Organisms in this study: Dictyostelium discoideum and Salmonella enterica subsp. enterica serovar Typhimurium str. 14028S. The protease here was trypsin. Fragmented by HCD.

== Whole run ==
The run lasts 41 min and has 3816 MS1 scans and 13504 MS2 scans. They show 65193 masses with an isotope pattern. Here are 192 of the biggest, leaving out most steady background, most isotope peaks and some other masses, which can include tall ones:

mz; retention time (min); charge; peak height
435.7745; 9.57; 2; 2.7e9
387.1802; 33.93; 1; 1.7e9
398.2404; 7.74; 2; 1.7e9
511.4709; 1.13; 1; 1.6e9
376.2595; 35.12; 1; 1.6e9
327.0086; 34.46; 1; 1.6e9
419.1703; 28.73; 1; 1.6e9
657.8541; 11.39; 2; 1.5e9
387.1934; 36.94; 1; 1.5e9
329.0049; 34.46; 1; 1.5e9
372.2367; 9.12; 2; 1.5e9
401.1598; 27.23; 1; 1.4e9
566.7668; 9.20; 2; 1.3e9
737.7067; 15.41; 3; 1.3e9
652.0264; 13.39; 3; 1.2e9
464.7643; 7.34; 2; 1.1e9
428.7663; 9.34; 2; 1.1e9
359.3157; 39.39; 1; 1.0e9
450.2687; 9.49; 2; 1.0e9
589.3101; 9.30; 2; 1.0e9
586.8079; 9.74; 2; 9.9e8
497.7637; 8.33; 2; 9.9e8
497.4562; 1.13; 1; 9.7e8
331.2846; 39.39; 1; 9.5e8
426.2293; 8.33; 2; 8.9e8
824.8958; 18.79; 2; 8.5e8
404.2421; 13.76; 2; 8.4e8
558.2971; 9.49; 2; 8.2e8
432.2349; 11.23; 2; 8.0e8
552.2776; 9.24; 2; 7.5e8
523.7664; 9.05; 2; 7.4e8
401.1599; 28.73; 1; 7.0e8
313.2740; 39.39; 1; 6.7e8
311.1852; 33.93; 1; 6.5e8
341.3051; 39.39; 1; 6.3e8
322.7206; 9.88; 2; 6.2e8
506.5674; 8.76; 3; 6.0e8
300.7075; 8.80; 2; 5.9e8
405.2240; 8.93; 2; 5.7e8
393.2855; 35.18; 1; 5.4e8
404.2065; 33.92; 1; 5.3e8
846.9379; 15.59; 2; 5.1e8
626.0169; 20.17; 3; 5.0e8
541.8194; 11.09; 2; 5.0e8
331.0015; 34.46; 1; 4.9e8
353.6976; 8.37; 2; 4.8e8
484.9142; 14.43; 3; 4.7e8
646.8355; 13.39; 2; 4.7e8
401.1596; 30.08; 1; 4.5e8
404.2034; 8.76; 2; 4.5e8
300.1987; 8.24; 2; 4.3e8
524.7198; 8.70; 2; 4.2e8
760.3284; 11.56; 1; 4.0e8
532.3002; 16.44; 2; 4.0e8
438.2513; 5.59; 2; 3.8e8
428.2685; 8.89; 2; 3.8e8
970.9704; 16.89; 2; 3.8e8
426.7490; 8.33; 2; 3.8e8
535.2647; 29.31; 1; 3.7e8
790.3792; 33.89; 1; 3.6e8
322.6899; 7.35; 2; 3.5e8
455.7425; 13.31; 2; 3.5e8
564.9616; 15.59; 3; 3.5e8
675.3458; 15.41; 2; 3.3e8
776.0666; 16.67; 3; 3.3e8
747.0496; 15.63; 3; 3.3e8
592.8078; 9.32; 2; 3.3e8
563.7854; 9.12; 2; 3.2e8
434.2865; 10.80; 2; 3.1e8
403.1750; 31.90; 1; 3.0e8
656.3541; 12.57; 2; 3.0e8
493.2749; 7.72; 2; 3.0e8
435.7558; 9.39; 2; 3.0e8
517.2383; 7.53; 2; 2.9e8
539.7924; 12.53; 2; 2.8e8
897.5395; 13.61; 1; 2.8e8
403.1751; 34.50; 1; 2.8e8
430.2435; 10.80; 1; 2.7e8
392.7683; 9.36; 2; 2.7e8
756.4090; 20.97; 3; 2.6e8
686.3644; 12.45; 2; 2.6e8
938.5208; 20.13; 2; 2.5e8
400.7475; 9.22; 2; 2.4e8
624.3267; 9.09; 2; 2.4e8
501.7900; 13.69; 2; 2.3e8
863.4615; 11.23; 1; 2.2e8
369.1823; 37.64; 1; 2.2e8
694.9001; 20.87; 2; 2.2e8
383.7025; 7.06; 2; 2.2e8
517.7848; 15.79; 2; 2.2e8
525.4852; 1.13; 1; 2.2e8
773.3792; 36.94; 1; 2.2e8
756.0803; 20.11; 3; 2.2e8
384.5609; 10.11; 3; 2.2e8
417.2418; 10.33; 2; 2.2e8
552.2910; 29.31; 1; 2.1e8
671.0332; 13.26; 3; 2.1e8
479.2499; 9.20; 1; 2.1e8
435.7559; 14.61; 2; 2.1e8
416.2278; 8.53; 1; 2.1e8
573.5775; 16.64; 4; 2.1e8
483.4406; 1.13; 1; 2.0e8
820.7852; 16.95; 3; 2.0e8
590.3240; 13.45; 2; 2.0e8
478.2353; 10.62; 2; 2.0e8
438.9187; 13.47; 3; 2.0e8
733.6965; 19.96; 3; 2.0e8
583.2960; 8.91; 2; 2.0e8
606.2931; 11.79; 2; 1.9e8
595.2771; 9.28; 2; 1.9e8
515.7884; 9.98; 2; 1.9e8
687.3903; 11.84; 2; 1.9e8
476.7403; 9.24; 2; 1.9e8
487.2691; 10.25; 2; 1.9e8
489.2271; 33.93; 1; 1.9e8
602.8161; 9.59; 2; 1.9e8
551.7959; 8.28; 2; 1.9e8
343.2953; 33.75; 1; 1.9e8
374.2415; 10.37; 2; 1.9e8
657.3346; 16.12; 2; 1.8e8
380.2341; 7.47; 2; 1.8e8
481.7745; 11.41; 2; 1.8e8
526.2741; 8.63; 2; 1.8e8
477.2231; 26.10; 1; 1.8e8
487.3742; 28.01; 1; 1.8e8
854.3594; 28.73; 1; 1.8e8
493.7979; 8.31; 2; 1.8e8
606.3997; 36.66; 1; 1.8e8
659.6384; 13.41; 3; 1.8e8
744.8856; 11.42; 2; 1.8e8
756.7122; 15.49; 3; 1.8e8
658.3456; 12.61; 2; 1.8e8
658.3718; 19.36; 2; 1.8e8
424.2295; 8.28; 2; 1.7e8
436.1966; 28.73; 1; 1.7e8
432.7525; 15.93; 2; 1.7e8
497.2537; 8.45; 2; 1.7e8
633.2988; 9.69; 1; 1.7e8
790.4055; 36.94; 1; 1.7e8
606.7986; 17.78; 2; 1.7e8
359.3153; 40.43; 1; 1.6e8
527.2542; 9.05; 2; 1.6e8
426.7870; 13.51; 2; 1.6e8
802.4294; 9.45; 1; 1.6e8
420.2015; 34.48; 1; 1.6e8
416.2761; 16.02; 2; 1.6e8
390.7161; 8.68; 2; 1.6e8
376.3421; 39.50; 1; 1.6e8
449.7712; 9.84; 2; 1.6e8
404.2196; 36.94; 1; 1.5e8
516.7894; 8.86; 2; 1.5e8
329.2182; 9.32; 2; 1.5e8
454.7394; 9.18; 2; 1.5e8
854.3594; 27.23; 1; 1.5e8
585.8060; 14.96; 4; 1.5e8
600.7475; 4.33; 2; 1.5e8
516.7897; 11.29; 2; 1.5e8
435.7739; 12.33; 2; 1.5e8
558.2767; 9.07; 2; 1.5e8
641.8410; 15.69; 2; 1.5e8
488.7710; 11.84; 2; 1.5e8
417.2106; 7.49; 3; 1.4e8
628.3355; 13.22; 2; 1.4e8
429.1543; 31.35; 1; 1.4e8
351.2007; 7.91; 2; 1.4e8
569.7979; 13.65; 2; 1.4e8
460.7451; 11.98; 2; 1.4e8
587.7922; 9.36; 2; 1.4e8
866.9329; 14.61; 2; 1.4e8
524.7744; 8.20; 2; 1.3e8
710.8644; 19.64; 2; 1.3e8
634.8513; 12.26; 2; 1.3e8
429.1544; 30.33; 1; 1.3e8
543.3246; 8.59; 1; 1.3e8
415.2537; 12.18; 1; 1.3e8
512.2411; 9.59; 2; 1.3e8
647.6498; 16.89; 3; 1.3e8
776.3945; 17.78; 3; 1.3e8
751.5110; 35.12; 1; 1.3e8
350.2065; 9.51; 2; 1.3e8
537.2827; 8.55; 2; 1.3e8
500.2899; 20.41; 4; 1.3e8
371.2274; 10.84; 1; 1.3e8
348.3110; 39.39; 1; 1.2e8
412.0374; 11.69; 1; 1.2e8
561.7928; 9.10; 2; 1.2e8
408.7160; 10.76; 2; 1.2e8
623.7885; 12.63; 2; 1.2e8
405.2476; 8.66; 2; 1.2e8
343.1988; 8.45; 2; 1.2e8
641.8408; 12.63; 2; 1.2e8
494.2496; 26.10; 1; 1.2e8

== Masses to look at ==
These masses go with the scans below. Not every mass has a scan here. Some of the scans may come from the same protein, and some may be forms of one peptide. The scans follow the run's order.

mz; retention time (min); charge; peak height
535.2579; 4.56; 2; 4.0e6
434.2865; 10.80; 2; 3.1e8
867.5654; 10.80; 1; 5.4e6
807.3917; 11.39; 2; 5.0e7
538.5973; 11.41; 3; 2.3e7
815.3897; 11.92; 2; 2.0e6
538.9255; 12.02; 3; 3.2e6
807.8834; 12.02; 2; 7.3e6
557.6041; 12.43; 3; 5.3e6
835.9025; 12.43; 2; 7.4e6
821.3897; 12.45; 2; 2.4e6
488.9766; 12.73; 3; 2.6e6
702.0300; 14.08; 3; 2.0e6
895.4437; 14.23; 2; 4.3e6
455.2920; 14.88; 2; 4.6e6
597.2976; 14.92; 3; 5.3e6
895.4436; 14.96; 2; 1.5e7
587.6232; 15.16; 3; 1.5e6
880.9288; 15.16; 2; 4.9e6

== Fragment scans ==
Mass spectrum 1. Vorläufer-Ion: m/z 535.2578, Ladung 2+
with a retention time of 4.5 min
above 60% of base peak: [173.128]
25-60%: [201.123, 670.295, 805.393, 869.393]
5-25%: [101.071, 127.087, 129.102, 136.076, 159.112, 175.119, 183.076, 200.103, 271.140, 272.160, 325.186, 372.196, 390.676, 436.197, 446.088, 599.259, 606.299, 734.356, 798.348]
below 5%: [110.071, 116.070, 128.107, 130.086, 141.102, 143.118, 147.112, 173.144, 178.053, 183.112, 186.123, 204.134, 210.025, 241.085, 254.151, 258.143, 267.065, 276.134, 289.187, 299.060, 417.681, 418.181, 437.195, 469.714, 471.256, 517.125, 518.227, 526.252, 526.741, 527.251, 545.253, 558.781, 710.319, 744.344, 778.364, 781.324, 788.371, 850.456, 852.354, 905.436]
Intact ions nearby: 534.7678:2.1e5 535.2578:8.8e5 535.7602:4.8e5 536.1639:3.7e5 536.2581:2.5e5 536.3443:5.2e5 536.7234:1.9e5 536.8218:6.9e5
Peak labels: y_1 +R at 175.119, y_4 +GGM(ox) at 436.197, y_5 +Y at 599.259, y_6 +A at 670.295, y_7 +Q at 798.348, y_8 +A at 869.393, b_2 +TV at 201.123, b_3 +A at 272.160, b_5 +QA at 471.256, y_4-CH4SO at 372.196, y_6-CH4SO at 606.299, y_7-CH4SO at 734.356, y_7-NH3 at 781.324, y_8-CH4SO at 805.393, b_2-H2O at 183.112, b_3-H2O at 254.151, a_2 at 173.128, prec-H2O 2+ at 526.252, prec-NH3 2+ at 526.741, internal-AQ at 200.103, internal-AQA at 271.140, Q immonium at 101.071, Y immonium at 136.076
Leading candidate: TVAQAYGGM(ox)R [very strong]

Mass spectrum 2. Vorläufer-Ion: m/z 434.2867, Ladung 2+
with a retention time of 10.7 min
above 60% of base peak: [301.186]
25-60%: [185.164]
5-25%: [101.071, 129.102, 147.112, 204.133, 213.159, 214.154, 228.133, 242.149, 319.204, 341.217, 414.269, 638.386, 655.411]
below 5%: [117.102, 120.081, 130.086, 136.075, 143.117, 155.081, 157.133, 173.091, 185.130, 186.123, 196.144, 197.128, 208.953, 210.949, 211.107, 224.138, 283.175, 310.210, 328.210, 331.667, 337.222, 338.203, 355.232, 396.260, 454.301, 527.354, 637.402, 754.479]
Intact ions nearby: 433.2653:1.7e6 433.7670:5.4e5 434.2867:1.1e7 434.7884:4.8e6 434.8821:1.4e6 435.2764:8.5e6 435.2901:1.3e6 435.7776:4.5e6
Peak labels: y_1 +K at 147.112, y_2 +G at 204.133, y_3 +P at 301.186, y_4 +I at 414.269, y_5 +I at 527.354, y_6 +Q at 655.411, y_6 2+ at 328.210, y_7 +V at 754.479, b_2 +LV at 213.159, b_3 +Q at 341.217, b_4 +I at 454.301, y_1-H2O at 129.102, y_1-NH3 at 130.086, y_2-H2O at 186.123, y_3-H2O at 283.175, y_4-H2O at 396.260, y_6-NH3 at 638.386, a_2 at 185.164, internal-PG at 155.081, internal-QI-CO at 214.154, internal-VQ at 228.133, internal-QI at 242.149, internal-QII at 355.232, Q immonium at 101.071
Leading candidate: LVQIIPGK [very strong]

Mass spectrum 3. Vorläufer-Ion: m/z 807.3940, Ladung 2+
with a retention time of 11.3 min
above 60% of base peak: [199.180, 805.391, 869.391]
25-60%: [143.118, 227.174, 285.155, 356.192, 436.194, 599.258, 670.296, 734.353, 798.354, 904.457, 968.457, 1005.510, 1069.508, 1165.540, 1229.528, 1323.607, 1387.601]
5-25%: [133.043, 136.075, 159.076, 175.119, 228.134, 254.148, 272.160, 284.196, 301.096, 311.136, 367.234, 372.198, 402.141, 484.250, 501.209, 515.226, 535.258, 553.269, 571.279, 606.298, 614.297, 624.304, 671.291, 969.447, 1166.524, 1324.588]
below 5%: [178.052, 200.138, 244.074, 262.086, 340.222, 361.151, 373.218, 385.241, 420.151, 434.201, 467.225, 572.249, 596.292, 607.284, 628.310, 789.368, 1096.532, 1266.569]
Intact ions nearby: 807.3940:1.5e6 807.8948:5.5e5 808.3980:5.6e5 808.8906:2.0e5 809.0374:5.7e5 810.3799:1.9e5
Compared with scan 1, this peptide measures about 544.27 Da heavier. Recurring here: that scan's y_1, y_4, y_5, y_6, y_7 and y_8.
Peak labels: y_1 +R at 175.119, y_4 +GGM(ox) at 436.194, y_5 +Y at 599.258, y_6 +A at 670.296, y_7 +Q at 798.354, y_8 +A at 869.391, y_9 +V at 968.457, y_10 +T at 1069.508, y_10 2+ at 535.258, y_11 +C(cam) at 1229.528, y_13 +GT at 1387.601, b_2 +II at 227.174, b_3 +G at 284.196, b_4 +T at 385.241, y_4-CH4SO at 372.198, y_6-CH4SO at 606.298, y_7-CH4SO at 734.353, y_8-CH4SO at 805.391, y_9-CH4SO at 904.457, y_10-CH4SO at 1005.510, y_11-CH4SO at 1165.540, y_13-CH4SO at 1323.607, b_4-H2O at 367.234, b_6-H2O at 628.310, a_2 at 199.180, internal-GT at 159.076, internal-TC(cam)-H2O at 244.074, internal-IGT-H2O at 254.148, internal-TC(cam) at 262.086, internal-IGT at 272.160, internal-C(cam)TV at 361.151, internal-GTC(cam)T at 420.151, internal-AQAY at 434.201, C(cam) immonium at 133.043, Y immonium at 136.075
Leading candidate: IIGTC(cam)TVAQAYGGM(ox)R [very strong]

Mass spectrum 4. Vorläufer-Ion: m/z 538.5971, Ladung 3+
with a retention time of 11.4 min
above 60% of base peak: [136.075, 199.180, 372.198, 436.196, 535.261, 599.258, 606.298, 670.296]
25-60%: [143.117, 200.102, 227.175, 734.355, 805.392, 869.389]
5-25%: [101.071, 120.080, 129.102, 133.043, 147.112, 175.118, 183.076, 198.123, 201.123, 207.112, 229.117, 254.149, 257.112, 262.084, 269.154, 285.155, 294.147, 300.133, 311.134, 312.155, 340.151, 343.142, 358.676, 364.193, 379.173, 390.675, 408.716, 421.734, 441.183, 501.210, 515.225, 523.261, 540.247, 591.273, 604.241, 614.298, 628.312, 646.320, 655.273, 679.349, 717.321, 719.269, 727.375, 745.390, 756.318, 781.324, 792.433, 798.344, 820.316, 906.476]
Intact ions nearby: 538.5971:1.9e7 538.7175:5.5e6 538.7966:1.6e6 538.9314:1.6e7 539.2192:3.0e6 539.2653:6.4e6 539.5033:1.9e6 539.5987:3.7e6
The same neutral mass as scan 3, in a different charge state and at about the same time. Recurring here: scan 3's b_2, y_1, y_4, y_5, y_6, y_8 and y_10 2+.
Peak labels: y_1 +R at 175.118, y_3 +GM(ox) at 379.173, y_4 +G at 436.196, y_5 +Y at 599.258, y_5 2+ at 300.133, y_6 +A at 670.296, y_8 +AQ at 869.389, y_10 2+ +TV at 535.261, b_2 +II at 227.175, b_6 at 646.320, b_7 +V at 745.390, y_4-CH4SO at 372.198, y_6-CH4SO at 606.298, y_7-CH4SO at 734.355, y_7-NH3 at 781.324, y_8-CH4SO at 805.392, b_6-H2O at 628.312, b_7-H2O at 727.375, a_2 at 199.180, internal-AQ at 200.102, internal-TV at 201.123, internal-TC(cam) at 262.084, Q immonium at 101.071, C(cam) immonium at 133.043, Y immonium at 136.075
Leading candidate: IIGTC(cam)TVAQAYGGM(ox)R [very strong]

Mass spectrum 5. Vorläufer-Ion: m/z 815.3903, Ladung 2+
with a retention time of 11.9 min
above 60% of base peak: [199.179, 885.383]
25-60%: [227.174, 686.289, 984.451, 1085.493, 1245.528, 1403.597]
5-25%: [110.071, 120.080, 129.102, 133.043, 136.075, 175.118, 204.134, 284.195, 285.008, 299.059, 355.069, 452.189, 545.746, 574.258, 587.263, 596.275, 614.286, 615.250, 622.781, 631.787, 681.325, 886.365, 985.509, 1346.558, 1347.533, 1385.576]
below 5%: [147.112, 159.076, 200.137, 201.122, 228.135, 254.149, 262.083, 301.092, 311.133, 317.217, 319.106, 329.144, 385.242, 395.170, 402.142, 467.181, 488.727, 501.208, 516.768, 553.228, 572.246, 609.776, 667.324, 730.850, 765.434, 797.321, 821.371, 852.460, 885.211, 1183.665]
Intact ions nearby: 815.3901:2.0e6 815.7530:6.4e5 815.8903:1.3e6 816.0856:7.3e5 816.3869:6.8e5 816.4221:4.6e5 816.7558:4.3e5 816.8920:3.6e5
Against scan 3, this peptide measures about 15.99 Da heavier. The peaks in common include that scan's b_2, b_3, b_4 and y_1. Moved by the same mass: that scan's y_4 to 452.189, y_5 to 615.250, y_6 to 686.289, y_8 to 885.383, y_9 to 984.451.
Peak labels: y_1 +R at 175.118, y_3 +GM(diox) at 395.170, y_4 +G at 452.189, y_5 +Y at 615.250, y_6 +A at 686.289, y_8 +AQ at 885.383, y_9 +V at 984.451, y_10 +T at 1085.493, y_11 +C(cam) at 1245.528, y_13 +GT at 1403.597, b_2 +II at 227.174, b_3 +G at 284.195, b_4 +T at 385.242, y_7-NH3 at 797.321, y_13-H2O at 1385.576, a_2 at 199.179, internal-GT at 159.076, internal-TV at 201.122, internal-TC(cam) at 262.083, internal-GTC(cam) at 319.106, C(cam) immonium at 133.043, Y immonium at 136.075
Leading candidate: IIGTC(cam)TVAQAYGGM(diox)R [strong]

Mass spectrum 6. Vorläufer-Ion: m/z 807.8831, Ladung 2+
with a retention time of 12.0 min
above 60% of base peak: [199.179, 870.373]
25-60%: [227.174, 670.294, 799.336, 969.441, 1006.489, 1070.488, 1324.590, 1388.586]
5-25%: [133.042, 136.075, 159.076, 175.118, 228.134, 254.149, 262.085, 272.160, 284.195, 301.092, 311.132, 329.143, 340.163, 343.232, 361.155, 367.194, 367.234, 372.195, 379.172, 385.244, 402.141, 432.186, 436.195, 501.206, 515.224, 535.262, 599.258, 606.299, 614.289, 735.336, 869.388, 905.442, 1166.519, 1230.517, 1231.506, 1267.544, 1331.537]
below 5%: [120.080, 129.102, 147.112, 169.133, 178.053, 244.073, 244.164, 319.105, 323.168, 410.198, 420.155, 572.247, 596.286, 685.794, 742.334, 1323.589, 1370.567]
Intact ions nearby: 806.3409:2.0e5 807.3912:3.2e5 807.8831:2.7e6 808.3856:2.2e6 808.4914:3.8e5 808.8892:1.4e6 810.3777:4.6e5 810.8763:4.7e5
Compared with scan 3, this peptide measures about 0.98 Da heavier. Shared peaks include that scan's b_2, b_3, b_4, y_1, y_4, y_5 and y_6. Moved by the same mass: scan 3's y_7 to 799.336, y_8 to 870.373, y_9 to 969.441, y_10 to 1070.488, y_11 to 1230.517.
Peak labels: y_1 +R at 175.118, y_3 +GM(ox) at 379.172, y_4 +G at 436.195, y_5 +Y at 599.258, y_6 +A at 670.294, y_7 +Q(deam) at 799.336, y_8 +A at 870.373, y_9 +V at 969.441, y_10 +T at 1070.488, y_11 +C(cam) at 1230.517, y_13 +GT at 1388.586, b_2 +II at 227.174, b_3 +G at 284.195, b_4 +T at 385.244, y_4-CH4SO at 372.195, y_5-CH4SO at 535.262, y_6-CH4SO at 606.299, y_7-CH4SO at 735.336, y_9-CH4SO at 905.442, y_10-CH4SO at 1006.489, y_11-CH4SO at 1166.519, y_13-CH4SO at 1324.590, y_13-H2O at 1370.567, y_13-H2O 2+ at 685.794, y_14-H2O 2+ at 742.334, b_4-H2O at 367.234, a_2 at 199.179, internal-GT at 159.076, internal-TC(cam)-H2O at 244.073, internal-IGT-H2O at 254.149, internal-TC(cam) at 262.085, internal-IGT at 272.160, internal-GTC(cam)-H2O at 301.092, internal-GTC(cam) at 319.105, internal-C(cam)TV at 361.155, internal-GTC(cam)T at 420.155, internal-IGTC(cam) at 432.186, C(cam) immonium at 133.042, Y immonium at 136.075
Leading candidate: IIGTC(cam)TVAQ(deam)AYGGM(ox)R [very strong]

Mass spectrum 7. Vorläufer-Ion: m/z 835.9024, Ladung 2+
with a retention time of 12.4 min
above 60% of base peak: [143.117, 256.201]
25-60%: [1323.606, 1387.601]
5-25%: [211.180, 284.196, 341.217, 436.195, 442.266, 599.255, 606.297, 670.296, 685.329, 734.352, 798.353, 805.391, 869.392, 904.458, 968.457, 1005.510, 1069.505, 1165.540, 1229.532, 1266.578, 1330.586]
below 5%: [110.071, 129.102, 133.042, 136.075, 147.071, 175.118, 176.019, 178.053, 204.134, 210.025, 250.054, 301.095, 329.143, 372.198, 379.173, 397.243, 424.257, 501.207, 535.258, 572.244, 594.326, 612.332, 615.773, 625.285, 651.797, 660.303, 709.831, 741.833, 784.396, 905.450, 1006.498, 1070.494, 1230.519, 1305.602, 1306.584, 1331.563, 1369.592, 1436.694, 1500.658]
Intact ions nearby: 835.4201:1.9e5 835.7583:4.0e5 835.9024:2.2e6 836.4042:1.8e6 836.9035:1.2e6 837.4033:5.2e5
Against scan 3, this peptide measures about 57.02 Da heavier. Recurring here: that scan's y_6, y_7, y_8, y_9, y_10, y_10 2+, y_11 and y_13. Moved by the same mass: that scan's b_2 to 284.196, b_3 to 341.217, b_4 to 442.266.
Peak labels: y_1 +R at 175.118, y_3 +GM(ox) at 379.173, y_4 +G at 436.195, y_5 +Y at 599.255, y_6 +A at 670.296, y_7 +Q at 798.353, y_8 +A at 869.392, y_9 +V at 968.457, y_10 +T at 1069.505, y_10 2+ at 535.258, y_11 +C(cam) at 1229.532, y_12 +T at 1330.586, y_13 +G at 1387.601, b_2 +(cam)-II at 284.196, b_3 +G at 341.217, b_4 +T at 442.266, y_4-CH4SO at 372.198, y_6-CH4SO at 606.297, y_7-CH4SO at 734.352, y_8-CH4SO at 805.391, y_9-CH4SO at 904.458, y_10-CH4SO at 1005.510, y_11-CH4SO at 1165.540, y_12-CH4SO at 1266.578, y_13-CH4SO at 1323.606, y_13-H2O at 1369.592, y_14-CH4SO at 1436.694, b_4-H2O at 424.257, b_6-H2O at 685.329, b_7-H2O at 784.396, a_1 at 143.117, a_2 at 256.201, C(cam) immonium at 133.042, Y immonium at 136.075
Leading candidate: (cam)-IIGTC(cam)TVAQAYGGM(ox)R [moderate]

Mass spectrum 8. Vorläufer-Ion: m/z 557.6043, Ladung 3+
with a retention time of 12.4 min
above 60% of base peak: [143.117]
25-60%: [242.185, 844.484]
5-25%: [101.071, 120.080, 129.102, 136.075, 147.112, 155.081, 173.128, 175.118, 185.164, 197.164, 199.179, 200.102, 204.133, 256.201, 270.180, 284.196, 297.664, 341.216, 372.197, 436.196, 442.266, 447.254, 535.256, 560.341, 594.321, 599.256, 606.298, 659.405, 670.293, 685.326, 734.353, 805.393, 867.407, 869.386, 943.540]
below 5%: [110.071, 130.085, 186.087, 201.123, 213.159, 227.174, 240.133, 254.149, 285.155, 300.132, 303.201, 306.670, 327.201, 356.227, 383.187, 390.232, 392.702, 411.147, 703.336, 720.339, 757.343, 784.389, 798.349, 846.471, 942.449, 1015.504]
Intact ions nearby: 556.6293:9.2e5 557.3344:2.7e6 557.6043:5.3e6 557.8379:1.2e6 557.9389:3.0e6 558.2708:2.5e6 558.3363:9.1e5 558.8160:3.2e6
Relative to scan 3, the neutral mass is about 57.02 Da heavier. Shared peaks include that scan's y_1, y_4, y_5, y_6, y_7, y_8 and y_10 2+. Shifted by that mass: scan 3's b_2 to 284.196, b_3 to 341.216, b_4 to 442.266.
Peak labels: y_1 +R at 175.118, y_4 +GGM(ox) at 436.196, y_5 +Y at 599.256, y_5 2+ at 300.132, y_6 +A at 670.293, y_7 +Q at 798.349, y_8 +A at 869.386, y_10 2+ +TV at 535.256, b_2 +(cam)-II at 284.196, b_3 +G at 341.216, b_4 +T at 442.266, b_6 +C(cam)T at 703.336, y_4-CH4SO at 372.197, y_6-CH4SO at 606.298, y_7-CH4SO at 734.353, y_8-CH4SO at 805.393, b_6-H2O at 685.326, b_7-H2O at 784.389, a_1 at 143.117, a_2 at 256.201, Q immonium at 101.071, Y immonium at 136.075
Leading candidate: (cam)-IIGTC(cam)TVAQAYGGM(ox)R [moderate]

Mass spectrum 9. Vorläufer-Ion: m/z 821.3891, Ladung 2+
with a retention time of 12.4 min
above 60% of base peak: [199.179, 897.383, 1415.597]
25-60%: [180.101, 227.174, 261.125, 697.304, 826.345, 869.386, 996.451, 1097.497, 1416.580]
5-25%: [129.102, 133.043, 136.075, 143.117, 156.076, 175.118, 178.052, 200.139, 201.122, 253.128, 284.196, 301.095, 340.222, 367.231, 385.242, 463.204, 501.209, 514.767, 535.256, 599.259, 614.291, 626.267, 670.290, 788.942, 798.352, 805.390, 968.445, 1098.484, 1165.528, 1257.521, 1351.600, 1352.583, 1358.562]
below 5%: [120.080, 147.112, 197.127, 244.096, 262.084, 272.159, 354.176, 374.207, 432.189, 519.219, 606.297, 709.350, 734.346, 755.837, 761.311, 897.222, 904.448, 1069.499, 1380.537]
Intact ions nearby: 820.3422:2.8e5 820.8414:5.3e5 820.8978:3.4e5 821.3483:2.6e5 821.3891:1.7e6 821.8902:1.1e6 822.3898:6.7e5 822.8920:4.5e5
Peak labels: y_1 +R at 175.118, y_5 at 599.259, y_6 +A at 670.290, y_7 +Q at 798.352, y_8 +A at 869.386, y_9 +V at 968.445, y_10 +T(fo) at 1097.497, y_11 +C(cam) at 1257.521, y_12 +T at 1358.562, y_13 +G at 1415.597, b_2 +II at 227.174, b_3 +G at 284.196, b_4 +T at 385.242, y_5-CH4SO at 535.256, y_6-CH4SO at 606.297, y_8-CH4SO at 805.390, y_13-CH4SO at 1351.600, y_14-H2O 2+ at 755.837, b_4-H2O at 367.231, a_2 at 199.179, internal-TC(cam) at 262.084, internal-IGT at 272.159, internal-IGTC(cam) at 432.189, C(cam) immonium at 133.043, Y immonium at 136.075
Leading candidate: IIGTC(cam)T(fo)VAQAYGGM(ox)R [very weak]

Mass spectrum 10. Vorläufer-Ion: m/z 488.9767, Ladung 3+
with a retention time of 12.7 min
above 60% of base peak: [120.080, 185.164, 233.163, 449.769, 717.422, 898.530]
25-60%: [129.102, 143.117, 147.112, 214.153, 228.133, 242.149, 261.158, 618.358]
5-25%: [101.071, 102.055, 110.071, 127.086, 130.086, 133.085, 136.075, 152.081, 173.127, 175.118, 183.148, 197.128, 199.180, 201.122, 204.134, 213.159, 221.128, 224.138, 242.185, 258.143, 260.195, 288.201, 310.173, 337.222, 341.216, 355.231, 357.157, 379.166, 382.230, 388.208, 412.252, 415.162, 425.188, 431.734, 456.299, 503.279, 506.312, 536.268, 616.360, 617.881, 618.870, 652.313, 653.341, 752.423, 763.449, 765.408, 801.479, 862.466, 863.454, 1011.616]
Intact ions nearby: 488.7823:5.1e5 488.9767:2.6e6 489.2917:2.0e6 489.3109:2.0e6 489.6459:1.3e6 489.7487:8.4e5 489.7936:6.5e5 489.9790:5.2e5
Against scan 2, this peptide measures about 597.35 Da heavier. Shared peaks include that scan's b_2, b_3 and y_1. Moved by the same mass: that scan's y_2 to 801.479 (y_7 here), y_3 to 898.530 (y_8 here), y_4 to 1011.616 (y_9 here).
Peak labels: y_1 +K at 147.112, y_4 +EQV at 503.279, y_5 +I at 616.360, y_7 +GK at 801.479, y_8 +P at 898.530, y_8 2+ at 449.769, y_9 +I at 1011.616, y_9 2+ at 506.312, b_2 +LV at 213.159, b_3 +Q at 341.216, y_1-H2O at 129.102, y_1-NH3 at 130.086, y_11-H2O 2+ at 617.881, a_2 at 185.164, internal-QII at 355.231, Q immonium at 101.071, E immonium at 102.055
Leading candidate: LVQIIPGKIEQVK [very strong]

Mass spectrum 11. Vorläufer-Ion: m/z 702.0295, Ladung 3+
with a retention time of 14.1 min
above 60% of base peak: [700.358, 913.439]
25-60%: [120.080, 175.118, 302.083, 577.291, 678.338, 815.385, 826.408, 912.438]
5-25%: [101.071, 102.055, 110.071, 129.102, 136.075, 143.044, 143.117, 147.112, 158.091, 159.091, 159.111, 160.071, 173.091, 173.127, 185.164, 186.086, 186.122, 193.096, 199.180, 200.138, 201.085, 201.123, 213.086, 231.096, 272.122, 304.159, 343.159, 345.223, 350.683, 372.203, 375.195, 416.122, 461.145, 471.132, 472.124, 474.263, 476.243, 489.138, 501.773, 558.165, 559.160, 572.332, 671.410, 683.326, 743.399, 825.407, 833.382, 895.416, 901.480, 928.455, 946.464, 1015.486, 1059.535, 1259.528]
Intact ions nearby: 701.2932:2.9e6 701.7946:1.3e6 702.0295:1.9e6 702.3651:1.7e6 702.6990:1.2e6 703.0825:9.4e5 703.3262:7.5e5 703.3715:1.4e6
Peak labels: y_1 +R at 175.118, y_3 +GI at 345.223, y_4 +E at 474.263, y_6 +PE at 700.358, y_6 2+ at 350.683, y_7 +D at 815.385, y_8 +L at 928.455, y_9 +S at 1015.486, b_5 at 572.332, b_6 +V at 671.410, b_9 2+ +TET at 501.773, y_1-NH3 at 158.091, y_6-NH3 at 683.326, E immonium at 102.055
Leading candidate: (cam)-SVKSLVTETSSLDPEEGIR [weak]; or SVK(cam)SLVTETSSLDPEEGIR [very weak]
The fragments leave the site open.

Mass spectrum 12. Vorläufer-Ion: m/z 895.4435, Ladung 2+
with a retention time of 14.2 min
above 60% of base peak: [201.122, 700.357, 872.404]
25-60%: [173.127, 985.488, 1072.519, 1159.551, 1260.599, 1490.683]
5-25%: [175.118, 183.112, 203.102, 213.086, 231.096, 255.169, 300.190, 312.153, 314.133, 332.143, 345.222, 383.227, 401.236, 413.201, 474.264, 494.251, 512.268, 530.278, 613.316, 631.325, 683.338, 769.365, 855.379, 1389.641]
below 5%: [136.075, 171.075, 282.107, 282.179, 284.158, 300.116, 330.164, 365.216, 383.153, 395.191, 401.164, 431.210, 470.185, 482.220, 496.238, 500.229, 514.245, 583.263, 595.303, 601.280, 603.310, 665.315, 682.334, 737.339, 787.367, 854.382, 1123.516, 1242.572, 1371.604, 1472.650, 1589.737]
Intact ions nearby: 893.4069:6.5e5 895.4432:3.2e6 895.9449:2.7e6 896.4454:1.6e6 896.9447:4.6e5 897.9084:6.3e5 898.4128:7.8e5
Peak labels: y_1 +R at 175.118, y_3 +GI at 345.222, y_4 +E at 474.264, y_5 +E at 603.310, y_6 +P at 700.357, y_7 +D(cam) at 872.404, y_8 +L at 985.488, y_9 +S at 1072.519, y_10 +S at 1159.551, y_11 +T at 1260.599, y_12 +E at 1389.641, y_13 +T at 1490.683, b_2 +SL at 201.122, b_3 +V at 300.190, b_4 +T at 401.236, b_5 +E at 530.278, b_6 +T at 631.325, y_6-NH3 at 683.338, y_7-NH3 at 855.379, y_13-NH3 2+ at 737.339, b_2-H2O at 183.112, b_3-H2O at 282.179, b_4-H2O at 383.227, b_5-H2O at 512.268, b_6-H2O at 613.316, a_2 at 173.127, internal-TE-CO at 203.102, internal-TE-H2O at 213.086, internal-TE at 231.096, internal-VTE-H2O at 312.153, internal-TET-H2O at 314.133, internal-VTE at 330.164, internal-TET at 332.143, internal-VTET at 431.210
Leading candidate: SLVTETSSLD(cam)PEEGIR [moderate]

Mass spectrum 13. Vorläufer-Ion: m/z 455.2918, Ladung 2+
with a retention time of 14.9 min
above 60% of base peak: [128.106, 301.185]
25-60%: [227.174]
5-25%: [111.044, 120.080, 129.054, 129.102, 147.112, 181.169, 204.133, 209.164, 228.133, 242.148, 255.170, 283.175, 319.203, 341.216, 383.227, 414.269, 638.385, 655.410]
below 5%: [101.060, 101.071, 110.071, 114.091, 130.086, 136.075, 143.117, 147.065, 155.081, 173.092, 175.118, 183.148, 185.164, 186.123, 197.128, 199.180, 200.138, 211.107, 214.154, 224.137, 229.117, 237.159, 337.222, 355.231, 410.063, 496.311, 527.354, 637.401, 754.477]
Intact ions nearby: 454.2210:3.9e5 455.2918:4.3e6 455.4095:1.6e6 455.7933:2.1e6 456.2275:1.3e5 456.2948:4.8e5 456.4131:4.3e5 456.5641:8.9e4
Compared with scan 2, the neutral mass is about 42.01 Da heavier. Recurring here: that scan's y_1, y_2, y_3, y_4, y_5, y_6 and y_7. Shifted by that mass: scan 2's b_2 to 255.170, b_3 to 383.227, b_4 to 496.311.
Peak labels: y_1 +K at 147.112, y_2 +G at 204.133, y_3 +P at 301.185, y_4 +I at 414.269, y_5 +I at 527.354, y_6 +Q at 655.410, y_7 +V at 754.477, b_2 +(ac)-LV at 255.170, b_3 +Q at 383.227, b_4 +I at 496.311, y_1-H2O at 129.102, y_1-NH3 at 130.086, y_2-H2O at 186.123, y_3-H2O at 283.175, y_6-NH3 at 638.385, b_2-H2O at 237.159, a_1 at 128.106, a_2 at 227.174, a_3 at 355.231, internal-PG at 155.081, internal-VQ-CO at 200.138, internal-QI-CO at 214.154, internal-VQ at 228.133, internal-QI at 242.148, internal-VQI at 341.216, Q immonium at 101.071
Leading candidate: (ac)-LVQIIPGK [strong]

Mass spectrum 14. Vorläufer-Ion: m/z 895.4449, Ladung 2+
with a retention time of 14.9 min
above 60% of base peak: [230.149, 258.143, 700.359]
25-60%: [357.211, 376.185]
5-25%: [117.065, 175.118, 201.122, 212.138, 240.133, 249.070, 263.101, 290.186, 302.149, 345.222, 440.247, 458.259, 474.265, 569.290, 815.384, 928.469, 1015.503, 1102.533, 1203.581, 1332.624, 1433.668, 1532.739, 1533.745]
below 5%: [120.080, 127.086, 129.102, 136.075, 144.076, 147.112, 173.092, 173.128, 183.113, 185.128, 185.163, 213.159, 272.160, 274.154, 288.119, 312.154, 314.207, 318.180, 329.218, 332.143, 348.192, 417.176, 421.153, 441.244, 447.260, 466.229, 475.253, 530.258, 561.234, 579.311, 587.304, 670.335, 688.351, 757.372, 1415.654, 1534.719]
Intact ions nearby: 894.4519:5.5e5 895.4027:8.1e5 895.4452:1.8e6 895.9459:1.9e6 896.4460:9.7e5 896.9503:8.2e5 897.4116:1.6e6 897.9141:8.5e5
Peak labels: y_1 +R at 175.118, y_3 +GI at 345.222, y_4 +E at 474.265, y_6 +PE at 700.359, y_7 +D at 815.384, y_8 +L at 928.469, y_9 +S at 1015.503, y_10 +S at 1102.533, y_11 +T at 1203.581, y_12 +E at 1332.624, y_13 +T at 1433.668, y_14 +V at 1532.739, b_2 +(cam)-SL at 258.143, b_3 +V at 357.211, b_4 +T at 458.259, b_5 +E at 587.304, b_6 +T at 688.351, y_13-H2O at 1415.654, b_2-H2O at 240.133, b_4-H2O at 440.247, b_5-H2O at 569.290, b_6-H2O at 670.335, b_7-H2O at 757.372, a_1 at 117.065, a_2 at 230.149, a_3 at 329.218, internal-VT-CO at 173.128, internal-VT-H2O at 183.113, internal-LV-CO at 185.163, internal-VT at 201.122, internal-LV at 213.159, internal-LVT at 314.207, internal-TET at 332.143, y_14 M+1 at 1533.745
Leading candidate: (cam)-SLVTETSSLDPEEGIR [moderate]

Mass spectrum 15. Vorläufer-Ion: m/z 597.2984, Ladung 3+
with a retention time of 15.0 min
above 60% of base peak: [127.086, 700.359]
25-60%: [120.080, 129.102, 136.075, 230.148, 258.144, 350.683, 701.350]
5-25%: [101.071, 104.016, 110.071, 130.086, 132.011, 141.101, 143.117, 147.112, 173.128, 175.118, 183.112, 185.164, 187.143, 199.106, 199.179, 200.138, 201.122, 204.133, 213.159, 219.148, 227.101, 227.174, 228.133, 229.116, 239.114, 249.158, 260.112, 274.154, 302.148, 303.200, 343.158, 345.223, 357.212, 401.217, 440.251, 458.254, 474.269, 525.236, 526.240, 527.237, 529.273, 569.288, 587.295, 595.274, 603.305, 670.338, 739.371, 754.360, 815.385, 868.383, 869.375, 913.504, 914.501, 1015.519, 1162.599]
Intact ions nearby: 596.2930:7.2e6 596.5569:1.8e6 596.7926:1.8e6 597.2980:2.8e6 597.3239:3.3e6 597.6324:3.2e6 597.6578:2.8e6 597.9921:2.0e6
Peak labels: y_1 +R at 175.118, y_3 +GI at 345.223, y_4 +E at 474.269, y_5 +E at 603.305, y_6 +P at 700.359, y_6 2+ at 350.683, y_7 +D at 815.385, b_2 +(cam)-SL at 258.144, b_3 +V at 357.212, b_4 +T at 458.254, b_5 +E at 587.295, b_4-H2O at 440.251, b_5-H2O at 569.288, b_6-H2O at 670.338, a_2 at 230.148
Leading candidate: (cam)-SLVTETSSLDPEEGIR [moderate]

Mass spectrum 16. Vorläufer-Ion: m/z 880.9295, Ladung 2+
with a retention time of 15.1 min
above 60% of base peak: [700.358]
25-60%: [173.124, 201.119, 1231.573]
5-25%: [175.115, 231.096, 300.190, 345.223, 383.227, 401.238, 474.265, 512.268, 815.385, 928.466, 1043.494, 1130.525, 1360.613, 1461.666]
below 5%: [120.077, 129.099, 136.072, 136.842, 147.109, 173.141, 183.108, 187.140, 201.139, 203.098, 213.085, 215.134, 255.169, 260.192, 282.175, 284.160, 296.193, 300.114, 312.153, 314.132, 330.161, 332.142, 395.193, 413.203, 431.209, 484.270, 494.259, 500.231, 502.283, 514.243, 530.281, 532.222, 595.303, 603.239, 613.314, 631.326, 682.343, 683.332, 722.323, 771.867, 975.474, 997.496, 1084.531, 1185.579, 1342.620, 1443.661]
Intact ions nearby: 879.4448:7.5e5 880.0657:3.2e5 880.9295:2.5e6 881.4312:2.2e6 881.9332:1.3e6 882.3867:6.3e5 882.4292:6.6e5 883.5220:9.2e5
Peak labels: y_3 +GIR at 345.223, y_4 +E at 474.265, y_6 +PE at 700.358, y_7 +D at 815.385, y_8 +L at 928.466, y_9 +S(fo) at 1043.494, y_10 +S at 1130.525, y_11 +T at 1231.573, y_12 +E at 1360.613, y_13 +T at 1461.666, b_3 +SLV at 300.190, b_4 +T at 401.238, b_5 +E at 530.281, b_6 +T at 631.326, y_6-H2O at 682.343, y_6-NH3 at 683.332, y_13-H2O at 1443.661, y_13-H2O 2+ at 722.323, y_14-H2O 2+ at 771.867, b_4-H2O at 383.227, b_5-H2O at 512.268, b_6-H2O at 613.314, a_5 at 502.283, internal-DP at 213.085, internal-TE at 231.096, internal-TET-H2O at 314.132, internal-TET at 332.142, internal-VTET at 431.209
Leading candidate: SLVTETSS(fo)LDPEEGIR [strong]

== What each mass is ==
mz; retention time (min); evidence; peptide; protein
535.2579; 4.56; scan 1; TVAQAYGGM(ox)R; cs
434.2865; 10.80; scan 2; LVQIIPGK; cs
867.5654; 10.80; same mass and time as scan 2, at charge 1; LVQIIPGK; cs
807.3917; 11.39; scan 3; IIGTC(cam)TVAQAYGGM(ox)R; cs
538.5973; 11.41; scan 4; IIGTC(cam)TVAQAYGGM(ox)R; cs
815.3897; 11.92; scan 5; IIGTC(cam)TVAQAYGGM(diox)R; cs
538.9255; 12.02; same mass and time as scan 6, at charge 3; IIGTC(cam)TVAQ(deam)AYGGM(ox)R; cs
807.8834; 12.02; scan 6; IIGTC(cam)TVAQ(deam)AYGGM(ox)R; cs
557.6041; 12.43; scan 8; (cam)-IIGTC(cam)TVAQAYGGM(ox)R (uncertain); cs, if the peptide is right
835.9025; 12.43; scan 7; (cam)-IIGTC(cam)TVAQAYGGM(ox)R (uncertain); cs, if the peptide is right
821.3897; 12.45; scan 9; IIGTC(cam)T(fo)VAQAYGGM(ox)R (only a guess); cs, if the peptide is right
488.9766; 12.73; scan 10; LVQIIPGKIEQVK; cs
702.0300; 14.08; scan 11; (cam)-SVKSLVTETSSLDPEEGIR (uncertain); cs, if the peptide is right
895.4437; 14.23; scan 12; SLVTETSSLD(cam)PEEGIR (uncertain); cs, if the peptide is right
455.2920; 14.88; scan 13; (ac)-LVQIIPGK; cs
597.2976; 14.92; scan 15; (cam)-SLVTETSSLDPEEGIR (uncertain); cs, if the peptide is right
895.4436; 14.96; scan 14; (cam)-SLVTETSSLDPEEGIR (uncertain); cs, if the peptide is right
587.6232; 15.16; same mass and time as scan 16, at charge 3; SLVTETSS(fo)LDPEEGIR; cs
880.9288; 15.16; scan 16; SLVTETSS(fo)LDPEEGIR; cs

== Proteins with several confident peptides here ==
- Scans 1, 2, 3, 4, 5, 6, 10, 13 and 16: 5 peptides of Citrate synthase, mitochondrial (cs, Q553V1). These scans cover residues 28-40, 50-64 and 68-83 of its 460 residues. Scans 7, 8, 9, 11, 12, 14 and 15 may belong here too.